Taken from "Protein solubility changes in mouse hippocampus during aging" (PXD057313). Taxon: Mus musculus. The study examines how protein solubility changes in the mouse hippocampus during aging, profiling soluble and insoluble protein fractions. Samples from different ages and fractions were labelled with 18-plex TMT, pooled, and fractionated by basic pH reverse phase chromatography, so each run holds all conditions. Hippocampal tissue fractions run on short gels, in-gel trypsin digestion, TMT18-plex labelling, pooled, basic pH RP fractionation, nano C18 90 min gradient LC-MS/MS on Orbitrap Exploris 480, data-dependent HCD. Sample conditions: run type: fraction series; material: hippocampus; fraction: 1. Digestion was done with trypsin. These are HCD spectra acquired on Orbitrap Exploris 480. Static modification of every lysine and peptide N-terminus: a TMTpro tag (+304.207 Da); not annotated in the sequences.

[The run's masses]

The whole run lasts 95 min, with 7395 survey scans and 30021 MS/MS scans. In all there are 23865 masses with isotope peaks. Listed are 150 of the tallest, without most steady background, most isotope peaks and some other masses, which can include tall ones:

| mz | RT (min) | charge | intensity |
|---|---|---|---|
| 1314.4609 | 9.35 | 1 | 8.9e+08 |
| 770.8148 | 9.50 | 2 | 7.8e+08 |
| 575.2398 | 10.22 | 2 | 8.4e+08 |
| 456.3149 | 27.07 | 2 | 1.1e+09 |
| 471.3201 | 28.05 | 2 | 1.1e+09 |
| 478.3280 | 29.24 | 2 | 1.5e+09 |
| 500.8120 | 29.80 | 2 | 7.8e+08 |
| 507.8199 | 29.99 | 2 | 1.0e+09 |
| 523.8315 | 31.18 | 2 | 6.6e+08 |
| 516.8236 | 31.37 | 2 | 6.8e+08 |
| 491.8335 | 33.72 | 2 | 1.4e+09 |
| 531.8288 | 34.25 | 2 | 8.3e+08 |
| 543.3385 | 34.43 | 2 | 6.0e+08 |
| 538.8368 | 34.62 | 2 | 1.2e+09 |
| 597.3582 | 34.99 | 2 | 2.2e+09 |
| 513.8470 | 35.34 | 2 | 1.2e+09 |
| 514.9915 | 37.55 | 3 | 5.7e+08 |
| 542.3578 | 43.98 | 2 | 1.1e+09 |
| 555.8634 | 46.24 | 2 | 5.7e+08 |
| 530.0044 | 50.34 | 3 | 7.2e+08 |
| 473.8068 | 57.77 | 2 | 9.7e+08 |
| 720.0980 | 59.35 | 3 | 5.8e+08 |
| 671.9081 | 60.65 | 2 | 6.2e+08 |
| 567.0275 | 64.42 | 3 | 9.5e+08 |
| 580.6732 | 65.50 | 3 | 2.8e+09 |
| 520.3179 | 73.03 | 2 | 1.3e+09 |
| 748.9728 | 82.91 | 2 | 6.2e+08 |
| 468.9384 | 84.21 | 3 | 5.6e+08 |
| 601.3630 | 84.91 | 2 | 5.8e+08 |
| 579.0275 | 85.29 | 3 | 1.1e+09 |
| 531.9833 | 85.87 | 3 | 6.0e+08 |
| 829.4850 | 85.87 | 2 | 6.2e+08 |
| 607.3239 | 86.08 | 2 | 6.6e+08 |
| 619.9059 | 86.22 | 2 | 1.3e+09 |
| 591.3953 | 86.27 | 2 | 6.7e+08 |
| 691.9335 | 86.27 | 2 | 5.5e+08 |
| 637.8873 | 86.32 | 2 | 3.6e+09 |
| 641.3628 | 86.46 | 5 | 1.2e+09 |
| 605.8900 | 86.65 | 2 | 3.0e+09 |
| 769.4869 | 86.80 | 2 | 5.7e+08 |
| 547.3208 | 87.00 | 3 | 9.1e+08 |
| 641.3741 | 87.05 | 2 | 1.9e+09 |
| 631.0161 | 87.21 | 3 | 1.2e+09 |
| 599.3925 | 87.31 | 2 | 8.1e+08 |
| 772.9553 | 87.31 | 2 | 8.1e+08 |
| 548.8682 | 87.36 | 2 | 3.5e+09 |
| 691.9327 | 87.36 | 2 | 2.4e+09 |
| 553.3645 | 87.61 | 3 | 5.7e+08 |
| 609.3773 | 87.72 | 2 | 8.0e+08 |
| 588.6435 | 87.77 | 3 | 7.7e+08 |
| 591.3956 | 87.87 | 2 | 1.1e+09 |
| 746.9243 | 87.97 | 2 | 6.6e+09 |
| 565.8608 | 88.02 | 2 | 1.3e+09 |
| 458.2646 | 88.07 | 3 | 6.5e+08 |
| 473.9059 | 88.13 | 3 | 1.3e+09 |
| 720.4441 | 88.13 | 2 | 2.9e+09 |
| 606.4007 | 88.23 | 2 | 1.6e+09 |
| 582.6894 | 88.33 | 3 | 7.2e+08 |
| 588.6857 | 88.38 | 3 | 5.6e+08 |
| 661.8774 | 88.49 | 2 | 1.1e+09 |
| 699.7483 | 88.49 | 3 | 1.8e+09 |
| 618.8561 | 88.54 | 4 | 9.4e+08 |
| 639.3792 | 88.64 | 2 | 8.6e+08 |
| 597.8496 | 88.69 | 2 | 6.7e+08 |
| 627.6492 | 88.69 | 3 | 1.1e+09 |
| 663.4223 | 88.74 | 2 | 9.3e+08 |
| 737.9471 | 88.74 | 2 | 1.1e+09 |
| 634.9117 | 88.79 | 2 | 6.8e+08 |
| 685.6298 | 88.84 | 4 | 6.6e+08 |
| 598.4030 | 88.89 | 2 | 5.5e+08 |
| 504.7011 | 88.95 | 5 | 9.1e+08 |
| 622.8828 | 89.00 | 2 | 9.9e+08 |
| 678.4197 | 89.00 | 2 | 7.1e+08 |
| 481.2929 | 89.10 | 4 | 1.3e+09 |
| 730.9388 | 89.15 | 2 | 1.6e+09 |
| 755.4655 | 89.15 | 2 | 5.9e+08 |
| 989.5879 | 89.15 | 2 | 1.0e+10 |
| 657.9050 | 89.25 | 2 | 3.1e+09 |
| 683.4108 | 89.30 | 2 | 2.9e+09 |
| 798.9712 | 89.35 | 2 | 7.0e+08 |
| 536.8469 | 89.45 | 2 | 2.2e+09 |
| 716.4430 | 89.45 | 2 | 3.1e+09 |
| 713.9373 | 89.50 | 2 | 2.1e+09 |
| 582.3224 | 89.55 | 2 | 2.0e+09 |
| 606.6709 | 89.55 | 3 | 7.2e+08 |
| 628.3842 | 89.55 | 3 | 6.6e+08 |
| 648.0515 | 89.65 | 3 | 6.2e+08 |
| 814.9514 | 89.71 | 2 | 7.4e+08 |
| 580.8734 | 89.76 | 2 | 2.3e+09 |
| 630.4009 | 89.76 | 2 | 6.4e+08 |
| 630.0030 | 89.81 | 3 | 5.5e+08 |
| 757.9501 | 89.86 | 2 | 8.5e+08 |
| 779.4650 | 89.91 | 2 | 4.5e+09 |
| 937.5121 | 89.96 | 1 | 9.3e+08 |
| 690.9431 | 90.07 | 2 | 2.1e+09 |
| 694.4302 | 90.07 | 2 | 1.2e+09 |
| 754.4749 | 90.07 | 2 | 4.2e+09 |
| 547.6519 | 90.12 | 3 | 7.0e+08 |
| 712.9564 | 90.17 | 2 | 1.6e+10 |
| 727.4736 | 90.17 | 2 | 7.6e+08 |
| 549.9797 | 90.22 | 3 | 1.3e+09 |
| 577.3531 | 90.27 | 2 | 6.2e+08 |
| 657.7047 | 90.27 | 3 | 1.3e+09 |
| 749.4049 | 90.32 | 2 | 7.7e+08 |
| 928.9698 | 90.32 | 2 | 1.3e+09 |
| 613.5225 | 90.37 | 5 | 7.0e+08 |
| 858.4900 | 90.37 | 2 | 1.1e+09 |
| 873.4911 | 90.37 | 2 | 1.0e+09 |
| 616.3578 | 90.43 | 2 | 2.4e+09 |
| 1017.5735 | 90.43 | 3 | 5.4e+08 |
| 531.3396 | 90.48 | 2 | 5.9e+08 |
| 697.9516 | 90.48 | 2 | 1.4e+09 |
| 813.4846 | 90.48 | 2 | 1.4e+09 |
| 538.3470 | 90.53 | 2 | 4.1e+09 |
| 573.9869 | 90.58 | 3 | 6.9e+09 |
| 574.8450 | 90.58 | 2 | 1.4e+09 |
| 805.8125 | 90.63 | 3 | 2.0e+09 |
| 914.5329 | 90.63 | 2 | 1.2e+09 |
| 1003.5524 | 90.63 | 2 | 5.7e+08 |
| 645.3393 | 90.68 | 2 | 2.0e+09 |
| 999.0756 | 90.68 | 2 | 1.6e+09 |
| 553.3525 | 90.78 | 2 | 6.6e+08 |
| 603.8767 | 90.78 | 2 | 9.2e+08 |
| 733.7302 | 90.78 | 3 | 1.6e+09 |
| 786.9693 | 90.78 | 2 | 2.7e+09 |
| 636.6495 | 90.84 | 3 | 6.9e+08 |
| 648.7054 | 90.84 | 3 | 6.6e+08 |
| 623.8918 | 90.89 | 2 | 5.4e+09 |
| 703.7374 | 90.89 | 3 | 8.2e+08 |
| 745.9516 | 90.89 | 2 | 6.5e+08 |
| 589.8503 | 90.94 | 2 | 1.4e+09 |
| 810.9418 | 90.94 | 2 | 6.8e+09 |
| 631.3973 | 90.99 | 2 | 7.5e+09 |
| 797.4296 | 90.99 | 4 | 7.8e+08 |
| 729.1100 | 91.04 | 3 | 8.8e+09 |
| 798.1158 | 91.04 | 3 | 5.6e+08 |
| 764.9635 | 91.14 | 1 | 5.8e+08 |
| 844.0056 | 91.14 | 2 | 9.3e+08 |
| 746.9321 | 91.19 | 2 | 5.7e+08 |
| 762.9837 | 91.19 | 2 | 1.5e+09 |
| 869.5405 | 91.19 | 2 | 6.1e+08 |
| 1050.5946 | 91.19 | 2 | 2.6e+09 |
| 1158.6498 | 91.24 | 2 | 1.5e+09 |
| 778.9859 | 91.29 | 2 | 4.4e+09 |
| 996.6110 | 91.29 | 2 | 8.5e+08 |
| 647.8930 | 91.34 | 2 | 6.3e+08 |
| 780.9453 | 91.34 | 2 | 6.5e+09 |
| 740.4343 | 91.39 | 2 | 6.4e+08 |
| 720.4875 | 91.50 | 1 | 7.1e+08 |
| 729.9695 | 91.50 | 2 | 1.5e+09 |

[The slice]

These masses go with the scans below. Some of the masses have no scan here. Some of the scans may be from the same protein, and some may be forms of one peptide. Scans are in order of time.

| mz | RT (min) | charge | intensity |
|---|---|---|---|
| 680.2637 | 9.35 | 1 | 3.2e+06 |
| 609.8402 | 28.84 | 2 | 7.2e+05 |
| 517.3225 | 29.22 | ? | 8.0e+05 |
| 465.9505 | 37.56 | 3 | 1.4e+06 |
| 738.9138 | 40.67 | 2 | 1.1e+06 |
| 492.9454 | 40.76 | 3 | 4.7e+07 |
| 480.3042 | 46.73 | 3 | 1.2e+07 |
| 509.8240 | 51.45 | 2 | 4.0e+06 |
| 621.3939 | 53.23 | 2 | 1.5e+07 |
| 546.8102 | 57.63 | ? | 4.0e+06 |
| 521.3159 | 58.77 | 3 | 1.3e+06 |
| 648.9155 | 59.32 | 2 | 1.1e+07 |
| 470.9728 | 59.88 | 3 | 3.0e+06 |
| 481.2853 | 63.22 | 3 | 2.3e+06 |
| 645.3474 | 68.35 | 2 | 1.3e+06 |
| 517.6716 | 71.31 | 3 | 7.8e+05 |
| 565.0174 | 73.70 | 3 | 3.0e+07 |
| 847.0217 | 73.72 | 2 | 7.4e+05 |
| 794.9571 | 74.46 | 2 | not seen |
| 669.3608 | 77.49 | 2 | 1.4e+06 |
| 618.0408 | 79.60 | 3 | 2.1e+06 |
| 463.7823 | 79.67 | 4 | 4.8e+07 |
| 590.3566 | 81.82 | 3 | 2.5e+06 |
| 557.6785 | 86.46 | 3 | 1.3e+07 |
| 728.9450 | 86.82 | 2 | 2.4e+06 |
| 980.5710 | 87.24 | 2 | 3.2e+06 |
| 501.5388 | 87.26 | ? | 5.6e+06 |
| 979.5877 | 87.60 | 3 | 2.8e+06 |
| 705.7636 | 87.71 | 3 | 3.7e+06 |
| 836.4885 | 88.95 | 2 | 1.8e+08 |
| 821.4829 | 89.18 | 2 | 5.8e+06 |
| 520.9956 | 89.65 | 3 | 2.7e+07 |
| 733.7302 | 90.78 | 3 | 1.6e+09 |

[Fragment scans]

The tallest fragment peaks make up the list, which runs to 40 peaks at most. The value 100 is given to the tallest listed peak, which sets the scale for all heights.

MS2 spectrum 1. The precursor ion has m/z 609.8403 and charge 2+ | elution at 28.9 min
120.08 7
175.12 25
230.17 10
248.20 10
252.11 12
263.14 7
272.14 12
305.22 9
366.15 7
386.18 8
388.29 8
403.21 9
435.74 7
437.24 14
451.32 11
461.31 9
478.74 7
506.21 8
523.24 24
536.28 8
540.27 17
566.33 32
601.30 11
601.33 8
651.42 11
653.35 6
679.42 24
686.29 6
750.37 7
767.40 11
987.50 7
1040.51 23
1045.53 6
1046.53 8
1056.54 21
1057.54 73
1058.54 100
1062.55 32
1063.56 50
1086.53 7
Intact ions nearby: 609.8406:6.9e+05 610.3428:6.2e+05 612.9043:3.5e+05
Top candidate: FNIHNNR (0.99)
From: Zinc finger RNA-binding protein (Zfr, O88532)
Assigned peaks:
120.08,Imm-F
175.12,y1
272.14,y2-NH3
305.22,cleaved tag
366.15,internal HNN
386.18,y3-NH3
403.21,y3
523.24,y4-NH3
540.27,y4
566.33,b2
601.33,parent-NH3(2+)
651.42,a3
653.35,y5
679.42,b3
750.37,y6-NH3
767.40,y6

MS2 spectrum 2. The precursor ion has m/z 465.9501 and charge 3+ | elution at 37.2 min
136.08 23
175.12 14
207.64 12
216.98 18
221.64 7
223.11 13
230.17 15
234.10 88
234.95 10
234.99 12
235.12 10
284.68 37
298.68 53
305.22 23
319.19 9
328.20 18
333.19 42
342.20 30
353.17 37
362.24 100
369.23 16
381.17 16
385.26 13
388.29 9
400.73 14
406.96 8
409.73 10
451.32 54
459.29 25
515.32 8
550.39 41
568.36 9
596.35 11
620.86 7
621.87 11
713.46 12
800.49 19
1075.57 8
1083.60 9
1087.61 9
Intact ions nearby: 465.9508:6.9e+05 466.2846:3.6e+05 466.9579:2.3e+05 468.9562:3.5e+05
Top candidate: GPHSYVK (0.99)
From: Lathosterol oxidase (Sc5d, O88822)
Assigned peaks:
136.08,Imm-Y
235.12,internal PH
298.68,b3(2+)
305.22,cleaved tag
333.19,b4-H2O(2+)
342.20,b4(2+)
362.24,b1
451.32,y1
459.29,b2
550.39,y2
568.36,a3
596.35,b3
713.46,y3
800.49,y4

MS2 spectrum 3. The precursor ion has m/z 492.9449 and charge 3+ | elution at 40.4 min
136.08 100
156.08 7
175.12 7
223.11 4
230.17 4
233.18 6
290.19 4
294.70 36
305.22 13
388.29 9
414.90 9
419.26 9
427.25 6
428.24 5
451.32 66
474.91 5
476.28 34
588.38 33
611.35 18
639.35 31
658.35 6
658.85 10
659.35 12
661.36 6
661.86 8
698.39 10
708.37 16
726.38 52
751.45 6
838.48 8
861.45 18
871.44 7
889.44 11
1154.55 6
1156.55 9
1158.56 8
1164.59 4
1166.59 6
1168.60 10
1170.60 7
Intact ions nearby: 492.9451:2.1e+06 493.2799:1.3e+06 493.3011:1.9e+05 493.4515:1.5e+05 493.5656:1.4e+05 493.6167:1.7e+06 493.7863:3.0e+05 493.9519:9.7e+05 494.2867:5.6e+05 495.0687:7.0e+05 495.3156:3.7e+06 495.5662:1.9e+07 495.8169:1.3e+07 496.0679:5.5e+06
Top candidate: NGYSYHK (0.99)
From: Contactin-1 (Cntn1, P12960)
Assigned peaks:
136.08,Imm-Y
294.70,y2(2+)
305.22,cleaved tag
419.26,b1
451.32,y1
476.28,b2
588.38,y2
611.35,a3
639.35,b3
698.39,a4
708.37,b4-H2O
726.38,b4
751.45,y3
838.48,y4
861.45,a5
871.44,b5-H2O
889.44,b5

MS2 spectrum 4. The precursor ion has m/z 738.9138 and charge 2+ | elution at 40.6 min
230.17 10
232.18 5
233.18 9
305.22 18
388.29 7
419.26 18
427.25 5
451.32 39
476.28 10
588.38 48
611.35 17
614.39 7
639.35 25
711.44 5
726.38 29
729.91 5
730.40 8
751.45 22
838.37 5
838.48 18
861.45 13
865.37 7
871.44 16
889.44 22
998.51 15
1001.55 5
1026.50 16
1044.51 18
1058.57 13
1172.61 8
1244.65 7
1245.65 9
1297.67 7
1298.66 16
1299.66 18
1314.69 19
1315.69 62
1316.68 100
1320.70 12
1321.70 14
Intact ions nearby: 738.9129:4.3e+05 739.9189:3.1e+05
The same neutral mass as scan 3, at another charge and at about the same time. Shared peaks include that scan's b2, b3, b4, b5, y1, y2, y3 and y4.
Top candidate: NGYSYHK (0.99)
From: Contactin-1 (Cntn1, P12960)
Assigned peaks:
305.22,cleaved tag
419.26,b1
451.32,y1
476.28,b2
588.38,y2
611.35,a3
639.35,b3
726.38,b4
729.91,parent-H2O(2+)
730.40,parent-NH3(2+)
751.45,y3
838.48,y4
861.45,a5
871.44,b5-H2O
889.44,b5
998.51,a6
1001.55,y5
1026.50,b6
1058.57,y6

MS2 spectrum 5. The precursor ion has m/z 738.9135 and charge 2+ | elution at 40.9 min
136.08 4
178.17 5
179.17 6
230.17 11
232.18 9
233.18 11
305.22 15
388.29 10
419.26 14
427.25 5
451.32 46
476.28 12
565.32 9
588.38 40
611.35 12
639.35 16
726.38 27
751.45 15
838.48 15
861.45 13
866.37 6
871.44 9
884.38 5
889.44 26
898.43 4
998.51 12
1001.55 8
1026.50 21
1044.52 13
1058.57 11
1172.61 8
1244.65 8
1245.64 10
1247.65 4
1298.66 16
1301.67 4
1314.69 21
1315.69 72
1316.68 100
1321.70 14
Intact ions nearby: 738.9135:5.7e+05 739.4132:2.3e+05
Same neutral mass as scan 3, in a different charge state and at about the same time. The peaks in common include that scan's b2, b3, b4, b5, y1, y2, y3 and y4.
Top candidate: NGYSYHK (0.99)
From: Contactin-1 (Cntn1, P12960)
Assigned peaks:
136.08,Imm-Y
305.22,cleaved tag
419.26,b1
451.32,y1
476.28,b2
588.38,y2
611.35,a3
639.35,b3
726.38,b4
751.45,y3
838.48,y4
861.45,a5
871.44,b5-H2O
889.44,b5
998.51,a6
1001.55,y5
1026.50,b6
1058.57,y6

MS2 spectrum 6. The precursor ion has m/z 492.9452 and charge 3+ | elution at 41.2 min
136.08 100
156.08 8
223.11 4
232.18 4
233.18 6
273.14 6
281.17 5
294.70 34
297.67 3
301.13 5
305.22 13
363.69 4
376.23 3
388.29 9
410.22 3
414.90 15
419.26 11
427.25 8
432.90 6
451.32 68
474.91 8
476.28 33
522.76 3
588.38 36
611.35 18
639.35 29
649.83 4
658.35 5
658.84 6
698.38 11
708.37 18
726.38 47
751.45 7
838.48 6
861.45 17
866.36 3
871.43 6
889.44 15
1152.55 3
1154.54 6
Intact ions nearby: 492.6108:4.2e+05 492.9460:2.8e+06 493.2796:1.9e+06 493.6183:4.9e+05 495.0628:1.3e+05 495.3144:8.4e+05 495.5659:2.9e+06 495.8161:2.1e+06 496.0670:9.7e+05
The same neutral mass as scan 4, at another charge. The peaks in common include that scan's b2, b3, b4, b5, y1, y2, y3 and y4.
Top candidate: NGYSYHK (0.99)
From: Contactin-1 (Cntn1, P12960)
Assigned peaks:
136.08,Imm-Y
273.14,internal YH-CO
294.70,y2(2+)
301.13,internal YH
305.22,cleaved tag
376.23,y3(2+)
419.26,b1
451.32,y1
476.28,b2
588.38,y2
611.35,a3
639.35,b3
698.38,a4
708.37,b4-H2O
726.38,b4
751.45,y3
838.48,y4
861.45,a5
871.43,b5-H2O
889.44,b5

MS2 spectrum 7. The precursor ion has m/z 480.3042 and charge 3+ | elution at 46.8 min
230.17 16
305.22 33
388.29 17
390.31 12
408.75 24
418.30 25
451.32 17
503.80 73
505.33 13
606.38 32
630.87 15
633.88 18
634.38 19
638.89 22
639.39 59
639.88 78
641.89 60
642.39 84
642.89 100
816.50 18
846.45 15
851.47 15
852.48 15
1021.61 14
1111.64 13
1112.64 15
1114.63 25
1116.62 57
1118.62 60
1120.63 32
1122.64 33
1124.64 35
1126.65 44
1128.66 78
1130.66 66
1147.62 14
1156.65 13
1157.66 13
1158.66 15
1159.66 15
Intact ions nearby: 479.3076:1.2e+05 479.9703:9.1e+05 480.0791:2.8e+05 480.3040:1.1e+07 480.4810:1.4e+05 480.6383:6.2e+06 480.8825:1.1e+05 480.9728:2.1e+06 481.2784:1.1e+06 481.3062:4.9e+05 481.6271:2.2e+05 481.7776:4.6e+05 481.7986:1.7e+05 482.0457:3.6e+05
Top candidate: ISTPERK (0.90)
From: Microtubule-associated protein 2 (Map2, P20357)
Assigned peaks:
305.22,cleaved tag
390.31,a1
408.75,y4-NH3(2+)
418.30,b1
451.32,y1
505.33,b2
606.38,b3
816.50,y4-NH3
1021.61,y6

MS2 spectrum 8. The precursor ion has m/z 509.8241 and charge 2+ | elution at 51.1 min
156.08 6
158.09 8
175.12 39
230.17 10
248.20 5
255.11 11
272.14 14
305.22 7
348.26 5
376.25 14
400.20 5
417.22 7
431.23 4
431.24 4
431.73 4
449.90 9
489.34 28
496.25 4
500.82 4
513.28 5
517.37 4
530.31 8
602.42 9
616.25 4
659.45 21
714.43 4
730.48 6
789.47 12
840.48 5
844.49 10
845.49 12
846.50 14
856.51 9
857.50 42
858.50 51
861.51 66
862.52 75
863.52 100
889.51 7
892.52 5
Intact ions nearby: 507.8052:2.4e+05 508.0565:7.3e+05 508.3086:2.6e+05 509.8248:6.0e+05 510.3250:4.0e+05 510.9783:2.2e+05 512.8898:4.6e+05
Top candidate: AILGANR (0.99)
From: PRELI domain containing protein 3A (Prelid3a, Q8VE85)
Assigned peaks:
158.09,y1-NH3
175.12,y1
272.14,y2-NH3
305.22,cleaved tag
348.26,a1
376.25,b1
400.20,y4-NH3
417.22,y4
489.34,b2
500.82,parent-H2O(2+)
513.28,y5-NH3
530.31,y5
602.42,b3
659.45,b4
730.48,b5

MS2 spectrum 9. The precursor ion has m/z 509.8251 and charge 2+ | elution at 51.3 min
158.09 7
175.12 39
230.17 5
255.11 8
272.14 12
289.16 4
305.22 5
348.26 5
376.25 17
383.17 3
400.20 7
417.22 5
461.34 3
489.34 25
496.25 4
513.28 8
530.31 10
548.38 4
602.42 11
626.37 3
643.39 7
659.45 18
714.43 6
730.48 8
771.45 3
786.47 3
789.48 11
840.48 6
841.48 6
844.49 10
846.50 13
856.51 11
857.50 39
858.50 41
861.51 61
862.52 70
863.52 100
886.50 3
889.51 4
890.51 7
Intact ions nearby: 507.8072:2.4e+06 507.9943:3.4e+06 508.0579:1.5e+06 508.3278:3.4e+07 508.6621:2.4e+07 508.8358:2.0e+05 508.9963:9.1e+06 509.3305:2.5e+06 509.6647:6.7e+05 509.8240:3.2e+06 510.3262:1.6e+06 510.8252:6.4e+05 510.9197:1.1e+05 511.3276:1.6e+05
Same precursor as scan 8 and at about the same time. Shared peaks include scan 8's b1, b2, b3, b4, b5, y1, y4 and y5.
Top candidate: AILGANR (0.99)
From: PRELI domain containing protein 3A (Prelid3a, Q8VE85)
Assigned peaks:
158.09,y1-NH3
175.12,y1
272.14,y2-NH3
289.16,y2
305.22,cleaved tag
348.26,a1
376.25,b1
400.20,y4-NH3
417.22,y4
461.34,a2
489.34,b2
513.28,y5-NH3
530.31,y5
602.42,b3
626.37,y6-NH3
643.39,y6
659.45,b4
730.48,b5

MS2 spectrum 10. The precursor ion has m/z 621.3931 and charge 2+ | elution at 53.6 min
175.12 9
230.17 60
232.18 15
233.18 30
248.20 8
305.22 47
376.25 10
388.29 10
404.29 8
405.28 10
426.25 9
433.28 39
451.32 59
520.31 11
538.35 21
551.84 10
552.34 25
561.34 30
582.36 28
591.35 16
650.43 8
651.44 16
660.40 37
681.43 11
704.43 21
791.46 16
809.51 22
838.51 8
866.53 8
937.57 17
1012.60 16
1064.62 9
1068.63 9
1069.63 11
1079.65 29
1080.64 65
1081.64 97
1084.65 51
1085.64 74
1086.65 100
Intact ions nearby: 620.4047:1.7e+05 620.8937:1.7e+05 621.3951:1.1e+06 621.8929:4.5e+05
Top candidate: AGSAISK (0.99)
From: Endonuclease 8-like 3 (Neil3, Q8K203)
Assigned peaks:
305.22,cleaved tag
376.25,b1
405.28,a2
433.28,b2
451.32,y1
520.31,b3
538.35,y2
591.35,b4
651.44,y3
704.43,b5
791.46,b6
809.51,y5
866.53,y6

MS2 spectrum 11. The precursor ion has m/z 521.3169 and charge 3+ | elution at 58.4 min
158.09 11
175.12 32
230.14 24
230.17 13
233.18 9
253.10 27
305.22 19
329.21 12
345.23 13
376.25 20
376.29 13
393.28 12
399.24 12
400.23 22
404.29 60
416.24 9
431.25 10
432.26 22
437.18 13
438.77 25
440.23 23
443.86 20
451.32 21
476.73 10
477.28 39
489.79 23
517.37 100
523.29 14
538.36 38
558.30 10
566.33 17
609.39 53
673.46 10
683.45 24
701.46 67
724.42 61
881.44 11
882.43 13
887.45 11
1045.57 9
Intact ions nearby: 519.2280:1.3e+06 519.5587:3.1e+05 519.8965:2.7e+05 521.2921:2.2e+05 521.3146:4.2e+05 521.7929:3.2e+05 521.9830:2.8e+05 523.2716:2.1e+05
Top candidate: VLPSHDASK (0.99)
From: Filamin-C (Flnc, Q8VHX6)
Assigned peaks:
253.10,internal HD
305.22,cleaved tag
376.29,a1
404.29,b1
431.25,y5(2+)
437.18,internal PSHD
451.32,y1
477.28,b6(2+)
517.37,b2
523.29,y7(2+)
538.36,y2
609.39,y3
673.46,a4
683.45,b4-H2O
701.46,b4
724.42,y4
1045.57,y7

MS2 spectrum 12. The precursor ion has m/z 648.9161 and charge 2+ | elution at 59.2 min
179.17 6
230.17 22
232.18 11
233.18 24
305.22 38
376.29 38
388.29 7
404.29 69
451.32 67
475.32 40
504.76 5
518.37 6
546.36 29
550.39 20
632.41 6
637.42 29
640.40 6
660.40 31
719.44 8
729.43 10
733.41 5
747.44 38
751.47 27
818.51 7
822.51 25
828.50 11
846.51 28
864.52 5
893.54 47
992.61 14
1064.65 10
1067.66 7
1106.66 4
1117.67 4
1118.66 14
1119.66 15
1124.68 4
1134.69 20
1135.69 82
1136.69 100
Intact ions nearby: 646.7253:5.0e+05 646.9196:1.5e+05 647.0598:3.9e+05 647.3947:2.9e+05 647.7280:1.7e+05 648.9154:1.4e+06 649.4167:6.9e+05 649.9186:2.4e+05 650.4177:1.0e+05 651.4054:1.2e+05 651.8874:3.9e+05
Top candidate: VAANSVK (0.99)
From: Myb-binding protein 1A (Mybbp1a, Q7TPV4)
Assigned peaks:
305.22,cleaved tag
376.29,a1
404.29,b1
451.32,y1
475.32,b2
518.37,a3
546.36,b3
550.39,y2
632.41,a4
637.42,y3
640.40,parent-NH3(2+)
660.40,b4
719.44,a5
729.43,b5-H2O
747.44,b5
751.47,y4
818.51,a6
822.51,y5
828.50,b6-H2O
846.51,b6
893.54,y6

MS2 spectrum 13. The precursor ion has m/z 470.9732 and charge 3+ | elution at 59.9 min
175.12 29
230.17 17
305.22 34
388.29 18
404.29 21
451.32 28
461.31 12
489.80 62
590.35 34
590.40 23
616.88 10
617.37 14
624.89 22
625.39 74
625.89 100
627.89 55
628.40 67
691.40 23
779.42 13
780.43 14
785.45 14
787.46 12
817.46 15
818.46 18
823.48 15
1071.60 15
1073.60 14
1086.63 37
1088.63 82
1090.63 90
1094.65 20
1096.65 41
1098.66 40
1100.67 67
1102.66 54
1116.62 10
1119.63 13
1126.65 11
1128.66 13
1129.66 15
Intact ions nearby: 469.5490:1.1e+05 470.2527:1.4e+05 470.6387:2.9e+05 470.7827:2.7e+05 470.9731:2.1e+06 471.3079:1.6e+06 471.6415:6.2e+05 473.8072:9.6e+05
Top candidate: VGETIRK (0.90)
From: Sodium-dependent phosphate transporter 2 (Slc20a2, Q80UP8)
Assigned peaks:
305.22,cleaved tag
404.29,b1
451.32,y1
461.31,b2
590.35,b3
590.40,y2-NH3
691.40,b4

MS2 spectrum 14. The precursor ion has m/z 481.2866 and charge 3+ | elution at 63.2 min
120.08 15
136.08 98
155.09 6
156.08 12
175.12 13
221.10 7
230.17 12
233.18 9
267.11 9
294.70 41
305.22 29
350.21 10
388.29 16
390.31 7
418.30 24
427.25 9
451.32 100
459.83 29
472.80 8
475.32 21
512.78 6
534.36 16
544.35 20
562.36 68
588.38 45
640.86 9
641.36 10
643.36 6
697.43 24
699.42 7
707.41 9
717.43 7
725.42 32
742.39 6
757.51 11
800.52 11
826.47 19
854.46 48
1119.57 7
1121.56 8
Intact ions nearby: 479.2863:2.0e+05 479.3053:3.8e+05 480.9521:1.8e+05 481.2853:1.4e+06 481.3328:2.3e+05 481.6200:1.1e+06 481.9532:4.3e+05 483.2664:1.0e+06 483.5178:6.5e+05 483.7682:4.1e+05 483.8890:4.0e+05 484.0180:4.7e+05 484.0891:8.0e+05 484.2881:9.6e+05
Top candidate: LGSYEHK (0.99)
From: Inter-alpha-trypsin inhibitor heavy chain H2 (Itih2, Q61703)
Assigned peaks:
136.08,Imm-Y
267.11,internal EH
294.70,y2(2+)
305.22,cleaved tag
350.21,y3-H2O(2+)
390.31,a1
418.30,b1
451.32,y1
475.32,b2
512.78,y6(2+)
534.36,a3
544.35,b3-H2O
562.36,b3
588.38,y2
697.43,a4
699.42,y3-H2O
707.41,b4-H2O
717.43,y3
725.42,b4
826.47,a5
854.46,b5

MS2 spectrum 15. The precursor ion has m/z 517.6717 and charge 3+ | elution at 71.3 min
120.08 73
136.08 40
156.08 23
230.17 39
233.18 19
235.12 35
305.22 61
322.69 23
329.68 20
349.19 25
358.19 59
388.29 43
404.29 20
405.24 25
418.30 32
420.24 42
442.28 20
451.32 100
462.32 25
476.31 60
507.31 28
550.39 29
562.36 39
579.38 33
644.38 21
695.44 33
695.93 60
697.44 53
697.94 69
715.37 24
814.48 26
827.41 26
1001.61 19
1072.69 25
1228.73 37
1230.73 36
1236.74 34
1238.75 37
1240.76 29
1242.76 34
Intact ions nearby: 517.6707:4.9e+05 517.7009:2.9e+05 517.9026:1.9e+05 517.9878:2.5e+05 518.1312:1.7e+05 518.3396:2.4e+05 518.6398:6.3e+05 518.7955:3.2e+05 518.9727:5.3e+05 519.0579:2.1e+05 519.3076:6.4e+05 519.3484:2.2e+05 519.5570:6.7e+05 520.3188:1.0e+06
Top candidate: LRQEVAVK (0.90)
From: Kinesin family member 13B (Kif13b, A0A286YCV9)
Assigned peaks:
305.22,cleaved tag
418.30,b1
451.32,y1
550.39,y2
814.48,b4-NH3
1001.61,b6

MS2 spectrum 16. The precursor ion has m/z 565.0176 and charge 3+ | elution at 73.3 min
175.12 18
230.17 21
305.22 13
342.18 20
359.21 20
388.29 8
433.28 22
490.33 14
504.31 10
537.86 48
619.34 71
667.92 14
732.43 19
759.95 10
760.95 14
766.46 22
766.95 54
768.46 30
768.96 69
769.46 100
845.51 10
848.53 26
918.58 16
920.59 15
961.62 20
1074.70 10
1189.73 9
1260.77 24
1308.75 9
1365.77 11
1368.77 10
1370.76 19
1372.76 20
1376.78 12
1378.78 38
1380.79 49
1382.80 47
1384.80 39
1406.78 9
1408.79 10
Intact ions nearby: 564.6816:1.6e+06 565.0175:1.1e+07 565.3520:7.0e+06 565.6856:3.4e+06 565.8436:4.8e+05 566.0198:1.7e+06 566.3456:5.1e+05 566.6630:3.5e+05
Top candidate: QADIIGKPSR (0.99)
From: Glycerol-3-phosphate phosphatase (Pgp, Q8CHP8)
Assigned peaks:
175.12,y1
305.22,cleaved tag
342.18,y3-NH3
359.21,y3
433.28,b1
504.31,b2
537.86,y7(2+)
619.34,b3
667.92,b7(2+)
732.43,b4
845.51,b5
848.53,y5
961.62,y6
1074.70,y7
1189.73,y8
1260.77,y9

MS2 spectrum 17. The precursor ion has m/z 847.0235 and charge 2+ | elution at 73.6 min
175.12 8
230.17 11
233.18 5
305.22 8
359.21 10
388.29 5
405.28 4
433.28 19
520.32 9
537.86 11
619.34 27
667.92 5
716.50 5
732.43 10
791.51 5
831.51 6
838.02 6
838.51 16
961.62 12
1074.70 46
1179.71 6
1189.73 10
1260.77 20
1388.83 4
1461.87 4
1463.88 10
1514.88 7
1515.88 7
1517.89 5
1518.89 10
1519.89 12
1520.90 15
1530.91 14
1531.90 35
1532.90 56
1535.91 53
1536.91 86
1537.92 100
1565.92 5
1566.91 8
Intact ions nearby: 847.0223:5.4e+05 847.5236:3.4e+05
Same neutral mass as scan 16, in a different charge state and at about the same time. Recurring here: that scan's b7(2+), y1, y3, y6, y7, y7(2+), y8 and y9.
Top candidate: QADIIGKPSR (0.99)
From: Glycerol-3-phosphate phosphatase (Pgp, Q8CHP8)
Assigned peaks:
175.12,y1
305.22,cleaved tag
359.21,y3
405.28,a1
433.28,b1
537.86,y7(2+)
619.34,b3
667.92,b7(2+)
716.50,internal IIGK
732.43,b4
791.51,y4
831.51,y5-NH3
838.02,parent-H2O(2+)
838.51,parent-NH3(2+)
961.62,y6
1074.70,y7
1189.73,y8
1260.77,y9

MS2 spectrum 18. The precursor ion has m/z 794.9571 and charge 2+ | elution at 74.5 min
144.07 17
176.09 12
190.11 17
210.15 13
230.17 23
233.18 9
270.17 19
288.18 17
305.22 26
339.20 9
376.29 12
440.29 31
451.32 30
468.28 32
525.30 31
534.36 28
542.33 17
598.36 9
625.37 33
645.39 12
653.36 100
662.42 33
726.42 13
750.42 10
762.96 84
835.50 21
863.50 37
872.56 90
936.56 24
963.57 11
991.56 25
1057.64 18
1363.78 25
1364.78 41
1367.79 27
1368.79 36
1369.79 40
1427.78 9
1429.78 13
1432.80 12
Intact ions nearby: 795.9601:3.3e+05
Top candidate: YGQPIQM(ox)K (0.99)
From: Heat shock 70 kDa protein 4L (Hspa4l, P48722)
Assigned peaks:
305.22,cleaved tag
339.20,internal QPI
440.29,a1
451.32,y1
468.28,b1
525.30,b2
534.36,y2-CH4SO
598.36,y2
625.37,a3
653.36,b3
662.42,y3-CH4SO
726.42,y3
750.42,b4
762.96,parent-CH4SO(2+)
835.50,a5
863.50,b5
872.56,y5-CH4SO
936.56,y5
963.57,a6
991.56,b6
1057.64,y7-CH4SO

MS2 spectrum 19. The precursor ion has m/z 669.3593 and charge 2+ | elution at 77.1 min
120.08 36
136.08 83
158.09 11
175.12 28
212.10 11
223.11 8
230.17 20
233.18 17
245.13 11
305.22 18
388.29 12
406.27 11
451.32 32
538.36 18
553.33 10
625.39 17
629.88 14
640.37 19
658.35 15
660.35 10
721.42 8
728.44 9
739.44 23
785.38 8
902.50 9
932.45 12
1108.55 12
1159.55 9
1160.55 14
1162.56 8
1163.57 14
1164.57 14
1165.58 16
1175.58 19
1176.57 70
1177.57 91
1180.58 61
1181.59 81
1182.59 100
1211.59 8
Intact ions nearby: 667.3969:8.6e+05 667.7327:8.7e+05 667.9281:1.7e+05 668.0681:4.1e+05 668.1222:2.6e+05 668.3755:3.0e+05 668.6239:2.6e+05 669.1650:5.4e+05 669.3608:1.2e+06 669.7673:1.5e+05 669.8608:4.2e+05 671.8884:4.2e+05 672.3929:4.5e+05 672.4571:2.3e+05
Top candidate: TFSVYSSSR (0.99)
From: Vacuolar protein sorting-associated protein 51 homolog (Vps51, Q3UVL4)
Assigned peaks:
120.08,Imm-F
136.08,Imm-Y
158.09,y1-NH3
175.12,y1
245.13,y2-NH3
305.22,cleaved tag
406.27,b1
553.33,b2
640.37,b3
660.35,parent-H2O(2+)
721.42,b4-H2O
739.44,b4
785.38,y7
902.50,b5
932.45,y8

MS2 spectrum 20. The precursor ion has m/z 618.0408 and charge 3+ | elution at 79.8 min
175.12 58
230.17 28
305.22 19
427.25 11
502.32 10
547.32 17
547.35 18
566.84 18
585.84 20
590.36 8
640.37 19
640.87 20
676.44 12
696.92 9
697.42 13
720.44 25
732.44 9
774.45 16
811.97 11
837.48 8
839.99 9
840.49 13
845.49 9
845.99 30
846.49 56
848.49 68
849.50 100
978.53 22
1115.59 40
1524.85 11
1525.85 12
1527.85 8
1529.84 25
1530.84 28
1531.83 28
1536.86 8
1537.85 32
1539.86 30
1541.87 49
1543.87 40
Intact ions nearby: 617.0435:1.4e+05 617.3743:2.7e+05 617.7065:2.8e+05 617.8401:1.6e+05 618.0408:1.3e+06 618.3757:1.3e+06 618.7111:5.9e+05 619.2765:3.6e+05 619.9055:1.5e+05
Top candidate: KHEEFIATIR (0.99)
From: Zinc finger C2HC domain-containing protein 1A (Zc2hc1a, Q8BJH1)
Assigned peaks:
175.12,y1
305.22,cleaved tag
502.32,b3(2+)
566.84,b4(2+)
640.37,b5(2+)
640.87,b5(2+) 13C
696.92,b6(2+)
697.42,b6(2+) 13C
720.44,y6
732.44,b7(2+)
849.50,y7
978.53,y8
1115.59,y9

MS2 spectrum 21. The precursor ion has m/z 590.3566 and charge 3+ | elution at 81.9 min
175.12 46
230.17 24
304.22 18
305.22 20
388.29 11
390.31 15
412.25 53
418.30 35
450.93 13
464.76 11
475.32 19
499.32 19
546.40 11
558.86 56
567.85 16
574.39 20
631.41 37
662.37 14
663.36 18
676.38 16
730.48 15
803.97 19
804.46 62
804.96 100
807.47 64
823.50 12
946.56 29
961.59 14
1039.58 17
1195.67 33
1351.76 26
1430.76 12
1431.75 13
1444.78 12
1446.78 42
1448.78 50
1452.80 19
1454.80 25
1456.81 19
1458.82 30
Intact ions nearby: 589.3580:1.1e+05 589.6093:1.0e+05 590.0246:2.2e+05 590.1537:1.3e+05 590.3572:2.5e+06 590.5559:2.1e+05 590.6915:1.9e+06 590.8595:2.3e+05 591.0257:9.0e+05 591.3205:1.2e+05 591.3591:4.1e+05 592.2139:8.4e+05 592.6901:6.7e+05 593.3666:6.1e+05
Top candidate: LGVGVTDSEKR (0.99)
From: Kinesin-like protein KIFC2 (Kifc2, O08672)
Assigned peaks:
175.12,y1
304.22,y2(2+)
305.22,cleaved tag
390.31,a1
412.25,y4(2+)
418.30,b1
475.32,b2
546.40,a3
574.39,b3
631.41,b4
676.38,y10(2+)
730.48,b5
823.50,y4
946.56,b7
1039.58,y6
1195.67,y8
1351.76,y10

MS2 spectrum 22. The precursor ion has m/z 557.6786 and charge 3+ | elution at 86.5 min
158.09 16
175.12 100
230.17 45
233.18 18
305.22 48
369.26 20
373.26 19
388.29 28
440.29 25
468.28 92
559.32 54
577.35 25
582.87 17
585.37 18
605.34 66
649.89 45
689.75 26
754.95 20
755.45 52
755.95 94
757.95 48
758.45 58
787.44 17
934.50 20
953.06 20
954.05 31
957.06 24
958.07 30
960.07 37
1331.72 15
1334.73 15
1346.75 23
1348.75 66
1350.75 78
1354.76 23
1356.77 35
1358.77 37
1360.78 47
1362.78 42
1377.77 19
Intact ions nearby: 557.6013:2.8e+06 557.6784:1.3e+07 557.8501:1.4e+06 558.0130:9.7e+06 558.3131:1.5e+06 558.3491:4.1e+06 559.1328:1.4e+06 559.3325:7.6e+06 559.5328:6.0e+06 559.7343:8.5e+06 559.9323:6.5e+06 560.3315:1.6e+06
Top candidate: KFVEGEVVR (0.99)
From: Delta(14)-sterol reductase LBR (Lbr, Q3U9G9)
Assigned peaks:
158.09,y1-NH3
175.12,y1
305.22,cleaved tag
369.26,b1(2+)
373.26,y3
559.32,y5
585.37,b5(2+)
649.89,b6(2+)
787.44,y7
934.50,y8

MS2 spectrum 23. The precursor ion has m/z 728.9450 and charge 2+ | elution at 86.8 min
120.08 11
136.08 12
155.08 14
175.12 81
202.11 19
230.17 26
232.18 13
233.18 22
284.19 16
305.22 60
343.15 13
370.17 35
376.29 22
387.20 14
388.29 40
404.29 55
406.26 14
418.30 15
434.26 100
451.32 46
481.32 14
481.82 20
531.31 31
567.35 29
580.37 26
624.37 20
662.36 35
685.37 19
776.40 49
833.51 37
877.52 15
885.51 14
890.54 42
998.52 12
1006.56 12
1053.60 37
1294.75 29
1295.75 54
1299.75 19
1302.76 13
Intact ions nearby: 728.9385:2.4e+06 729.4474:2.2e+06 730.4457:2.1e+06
Top candidate: VYGPGVEK (0.99)
From: Filamin-C (Flnc, Q8VHX6)
Assigned peaks:
136.08,Imm-Y
305.22,cleaved tag
376.29,a1
404.29,b1
451.32,y1
567.35,b2
580.37,y2
624.37,b3
833.51,y5
877.52,b6
890.54,y6
1006.56,b7
1053.60,y7

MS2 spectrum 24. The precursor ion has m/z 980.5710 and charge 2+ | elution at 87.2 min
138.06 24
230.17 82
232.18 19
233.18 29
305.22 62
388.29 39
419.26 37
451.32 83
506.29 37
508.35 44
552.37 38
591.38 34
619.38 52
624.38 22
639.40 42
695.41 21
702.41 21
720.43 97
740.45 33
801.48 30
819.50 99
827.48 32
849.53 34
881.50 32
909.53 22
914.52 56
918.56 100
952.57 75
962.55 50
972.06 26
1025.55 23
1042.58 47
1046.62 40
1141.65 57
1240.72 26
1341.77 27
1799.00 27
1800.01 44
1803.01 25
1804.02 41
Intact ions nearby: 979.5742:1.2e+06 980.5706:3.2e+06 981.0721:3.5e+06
Top candidate: NSLTVVQSSTSTK (0.99)
From: MKIAA0044 protein (Ppp2r5c, Q6ZQK4)
Assigned peaks:
305.22,cleaved tag
419.26,b1
451.32,y1
506.29,b2
552.37,y2
591.38,a3
619.38,b3
639.40,y3
702.41,b4-H2O
720.43,b4
740.45,y4
801.48,b5-H2O
819.50,b5
827.48,y5
914.52,y6
918.56,b6
972.06,parent-NH3(2+)
1025.55,y7-NH3
1042.58,y7
1046.62,b7
1141.65,y8
1240.72,y9
1341.77,y10

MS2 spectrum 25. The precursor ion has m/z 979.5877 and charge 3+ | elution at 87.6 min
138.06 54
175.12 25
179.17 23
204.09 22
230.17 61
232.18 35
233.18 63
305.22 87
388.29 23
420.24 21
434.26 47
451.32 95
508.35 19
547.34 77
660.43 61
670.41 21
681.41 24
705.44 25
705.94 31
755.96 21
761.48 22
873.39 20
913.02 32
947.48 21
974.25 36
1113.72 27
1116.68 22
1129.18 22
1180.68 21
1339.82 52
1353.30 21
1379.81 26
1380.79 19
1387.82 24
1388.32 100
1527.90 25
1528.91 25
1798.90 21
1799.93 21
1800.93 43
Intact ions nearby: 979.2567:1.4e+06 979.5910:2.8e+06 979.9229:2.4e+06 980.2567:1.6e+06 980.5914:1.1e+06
Top candidate: ELITTKDTSPEKTEK (0.99)
From: Microtubule-associated protein 2 (Map2, P20357)
Assigned peaks:
305.22,cleaved tag
434.26,b1
451.32,y1
547.34,b2
660.43,b3
670.41,y6(2+)
681.41,y3
705.44,b7(2+)
705.94,b7(2+) 13C
755.96,b8(2+)
761.48,b4
1113.72,y4
1339.82,y6
1527.90,y8
1528.91,y8 13C

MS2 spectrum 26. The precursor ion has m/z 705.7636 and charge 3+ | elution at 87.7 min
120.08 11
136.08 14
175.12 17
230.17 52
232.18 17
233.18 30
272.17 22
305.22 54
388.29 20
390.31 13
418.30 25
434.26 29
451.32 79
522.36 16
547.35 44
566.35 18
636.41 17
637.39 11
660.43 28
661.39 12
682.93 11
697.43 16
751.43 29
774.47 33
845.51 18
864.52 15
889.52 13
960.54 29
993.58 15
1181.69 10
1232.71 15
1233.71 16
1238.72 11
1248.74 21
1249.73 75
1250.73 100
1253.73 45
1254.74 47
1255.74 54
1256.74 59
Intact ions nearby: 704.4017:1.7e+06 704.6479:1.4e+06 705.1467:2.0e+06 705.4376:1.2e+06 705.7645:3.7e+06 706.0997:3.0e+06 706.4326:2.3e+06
Top candidate: KEQLEAAASQK (0.55)
From: Potassium voltage-gated channel subfamily KQT member 3 (Kcnq3, Q8K3F6), if the peptide is right
Assigned peaks:
305.22,cleaved tag
451.32,y1

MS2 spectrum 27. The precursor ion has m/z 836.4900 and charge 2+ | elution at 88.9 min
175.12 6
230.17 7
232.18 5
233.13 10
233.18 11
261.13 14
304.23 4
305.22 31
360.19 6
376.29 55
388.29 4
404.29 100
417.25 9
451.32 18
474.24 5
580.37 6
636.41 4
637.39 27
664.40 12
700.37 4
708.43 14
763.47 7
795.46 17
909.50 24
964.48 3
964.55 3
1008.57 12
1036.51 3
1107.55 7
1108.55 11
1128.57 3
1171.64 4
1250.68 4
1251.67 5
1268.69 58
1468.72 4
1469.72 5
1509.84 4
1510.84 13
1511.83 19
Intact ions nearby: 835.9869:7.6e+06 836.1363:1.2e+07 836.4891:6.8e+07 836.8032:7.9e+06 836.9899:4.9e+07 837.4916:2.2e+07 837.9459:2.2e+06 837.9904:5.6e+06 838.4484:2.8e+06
Top candidate: VPYVNSAGEK (0.99)
From: Prickle-like protein 2 (Prickle2, Q80Y24)
Assigned peaks:
233.13,internal PY-CO
261.13,internal PY
305.22,cleaved tag
360.19,internal PYV
376.29,a1
404.29,b1
451.32,y1
474.24,internal PYVN
580.37,y2
636.41,a3
637.39,y3
664.40,b3
708.43,y4
763.47,b4
795.46,y5
909.50,y6
964.55,b6
1008.57,y7
1171.64,y8
1250.68,y9-H2O
1251.67,y9-NH3
1268.69,y9

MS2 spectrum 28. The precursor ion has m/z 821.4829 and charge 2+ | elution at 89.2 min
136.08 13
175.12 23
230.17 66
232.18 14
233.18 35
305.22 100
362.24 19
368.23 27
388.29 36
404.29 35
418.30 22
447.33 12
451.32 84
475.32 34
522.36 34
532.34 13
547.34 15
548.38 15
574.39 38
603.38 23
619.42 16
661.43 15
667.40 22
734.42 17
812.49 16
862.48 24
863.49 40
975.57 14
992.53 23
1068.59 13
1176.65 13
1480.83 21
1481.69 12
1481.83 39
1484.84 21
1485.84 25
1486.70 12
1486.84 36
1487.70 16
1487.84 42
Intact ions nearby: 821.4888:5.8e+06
Top candidate: VQAMQISEK (0.99)
From: Protein CDV3 (Cdv3, Q4VAA2)
Assigned peaks:
305.22,cleaved tag
404.29,b1
451.32,y1
532.34,b2
603.38,b3
667.40,y3
734.42,b4
812.49,parent-H2O(2+)
862.48,b5
975.57,b6

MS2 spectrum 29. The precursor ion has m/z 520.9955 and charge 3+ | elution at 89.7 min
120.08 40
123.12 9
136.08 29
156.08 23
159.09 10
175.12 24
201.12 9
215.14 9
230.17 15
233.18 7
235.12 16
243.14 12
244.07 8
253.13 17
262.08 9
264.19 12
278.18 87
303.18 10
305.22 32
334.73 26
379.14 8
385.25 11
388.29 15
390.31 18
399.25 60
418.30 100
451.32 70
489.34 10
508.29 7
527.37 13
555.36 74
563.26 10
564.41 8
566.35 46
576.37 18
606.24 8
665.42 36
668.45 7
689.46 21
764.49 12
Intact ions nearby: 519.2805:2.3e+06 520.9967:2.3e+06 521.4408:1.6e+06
Top candidate: IHLEVVDK (0.99)
From: Sodium channel regulatory subunit beta-1 (Scn1b, P97952)
Assigned peaks:
215.14,internal LE-CO
243.14,internal LE
278.18,b2(2+)
305.22,cleaved tag
334.73,b3(2+)
390.31,a1
399.25,b4(2+)
418.30,b1
451.32,y1
527.37,a2
555.36,b2
566.35,y2
665.42,y3
668.45,b3
764.49,y4

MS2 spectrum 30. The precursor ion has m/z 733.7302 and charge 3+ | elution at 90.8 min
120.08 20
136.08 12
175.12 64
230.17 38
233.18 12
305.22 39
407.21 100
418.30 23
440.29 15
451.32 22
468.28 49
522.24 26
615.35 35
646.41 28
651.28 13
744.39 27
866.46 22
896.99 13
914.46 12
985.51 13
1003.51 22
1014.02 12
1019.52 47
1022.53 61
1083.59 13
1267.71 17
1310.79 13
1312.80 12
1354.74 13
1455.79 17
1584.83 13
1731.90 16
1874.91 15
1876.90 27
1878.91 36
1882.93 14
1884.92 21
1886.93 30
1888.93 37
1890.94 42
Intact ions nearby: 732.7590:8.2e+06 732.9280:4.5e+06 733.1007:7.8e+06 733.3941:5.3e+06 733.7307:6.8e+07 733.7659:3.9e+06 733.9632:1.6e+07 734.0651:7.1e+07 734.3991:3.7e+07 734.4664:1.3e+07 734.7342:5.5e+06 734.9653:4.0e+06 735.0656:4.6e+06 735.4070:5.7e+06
Top candidate: YFETSALKEDMTR (0.99)
From: Microtubule-associated protein 2 (Map2, P20357)
Assigned peaks:
120.08,Imm-F
136.08,Imm-Y
175.12,y1
305.22,cleaved tag
407.21,y3
440.29,a1
468.28,b1
522.24,y4
615.35,b2
651.28,y5
744.39,b3
866.46,y12(2+)
896.99,b10(2+)
914.46,b5-H2O
985.51,b6-H2O
1003.51,b6
1083.59,y6
1267.71,y8
1354.74,y9
1455.79,y10
1584.83,y11
1731.90,y12

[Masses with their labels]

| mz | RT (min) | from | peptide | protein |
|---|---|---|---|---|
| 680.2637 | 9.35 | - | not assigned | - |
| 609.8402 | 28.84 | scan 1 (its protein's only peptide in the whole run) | FNIHNNR | Zfr (rests on one peptide) |
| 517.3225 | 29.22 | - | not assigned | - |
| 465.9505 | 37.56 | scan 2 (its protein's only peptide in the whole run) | GPHSYVK | Sc5d (rests on one peptide) |
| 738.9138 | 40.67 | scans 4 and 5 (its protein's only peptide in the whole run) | NGYSYHK | Cntn1 (rests on one peptide) |
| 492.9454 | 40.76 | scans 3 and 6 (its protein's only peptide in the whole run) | NGYSYHK | Cntn1 (rests on one peptide) |
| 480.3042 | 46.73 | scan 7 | ISTPERK | Map2 |
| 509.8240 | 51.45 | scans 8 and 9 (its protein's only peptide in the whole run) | AILGANR | Prelid3a (rests on one peptide) |
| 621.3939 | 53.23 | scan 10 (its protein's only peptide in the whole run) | AGSAISK | Neil3 (rests on one peptide) |
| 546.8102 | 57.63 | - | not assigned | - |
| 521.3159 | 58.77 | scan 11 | VLPSHDASK | Flnc |
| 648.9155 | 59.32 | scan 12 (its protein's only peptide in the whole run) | VAANSVK | Mybbp1a (rests on one peptide) |
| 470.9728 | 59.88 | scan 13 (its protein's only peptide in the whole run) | VGETIRK | Slc20a2 (rests on one peptide) |
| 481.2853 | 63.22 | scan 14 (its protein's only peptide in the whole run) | LGSYEHK | Itih2 (rests on one peptide) |
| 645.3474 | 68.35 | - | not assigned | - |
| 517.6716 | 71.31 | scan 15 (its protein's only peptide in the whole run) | LRQEVAVK | Kif13b (rests on one peptide) |
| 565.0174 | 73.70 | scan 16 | QADIIGKPSR | Pgp |
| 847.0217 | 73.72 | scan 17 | QADIIGKPSR | Pgp |
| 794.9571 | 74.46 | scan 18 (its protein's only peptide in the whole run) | YGQPIQM(ox)K | Hspa4l (rests on one peptide) |
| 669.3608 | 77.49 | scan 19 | TFSVYSSSR | Vps51 |
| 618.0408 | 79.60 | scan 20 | KHEEFIATIR | Zc2hc1a |
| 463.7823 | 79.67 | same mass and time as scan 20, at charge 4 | KHEEFIATIR | Zc2hc1a |
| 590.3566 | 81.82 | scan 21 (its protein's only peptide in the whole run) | LGVGVTDSEKR | Kifc2 (rests on one peptide) |
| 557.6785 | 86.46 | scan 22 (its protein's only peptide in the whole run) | KFVEGEVVR | Lbr (rests on one peptide) |
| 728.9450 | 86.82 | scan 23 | VYGPGVEK | Flnc |
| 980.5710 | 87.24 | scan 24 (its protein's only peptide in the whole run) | NSLTVVQSSTSTK | Ppp2r5c (rests on one peptide) |
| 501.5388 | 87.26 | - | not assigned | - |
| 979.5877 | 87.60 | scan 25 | ELITTKDTSPEKTEK | Map2 |
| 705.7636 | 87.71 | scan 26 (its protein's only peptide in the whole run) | KEQLEAAASQK (uncertain) | Kcnq3, if the peptide is right (rests on one peptide) |
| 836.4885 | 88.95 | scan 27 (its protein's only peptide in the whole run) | VPYVNSAGEK | Prickle2 (rests on one peptide) |
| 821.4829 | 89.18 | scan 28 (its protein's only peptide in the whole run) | VQAMQISEK | Cdv3 (rests on one peptide) |
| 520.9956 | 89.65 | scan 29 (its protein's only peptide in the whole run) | IHLEVVDK | Scn1b (rests on one peptide) |
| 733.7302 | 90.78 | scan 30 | YFETSALKEDMTR | Map2 |

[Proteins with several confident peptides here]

- Scans 7, 25 and 30: 3 peptides of Microtubule-associated protein 2 (Map2, P20357). These scans cover residues 570-582, 1005-1019 and 1443-1449 of its 1828 residues.
- Scans 11 and 23: 2 peptides of Filamin-C (Flnc, Q8VHX6). These scans cover residues 770-777 and 1534-1542 of its 2726 residues.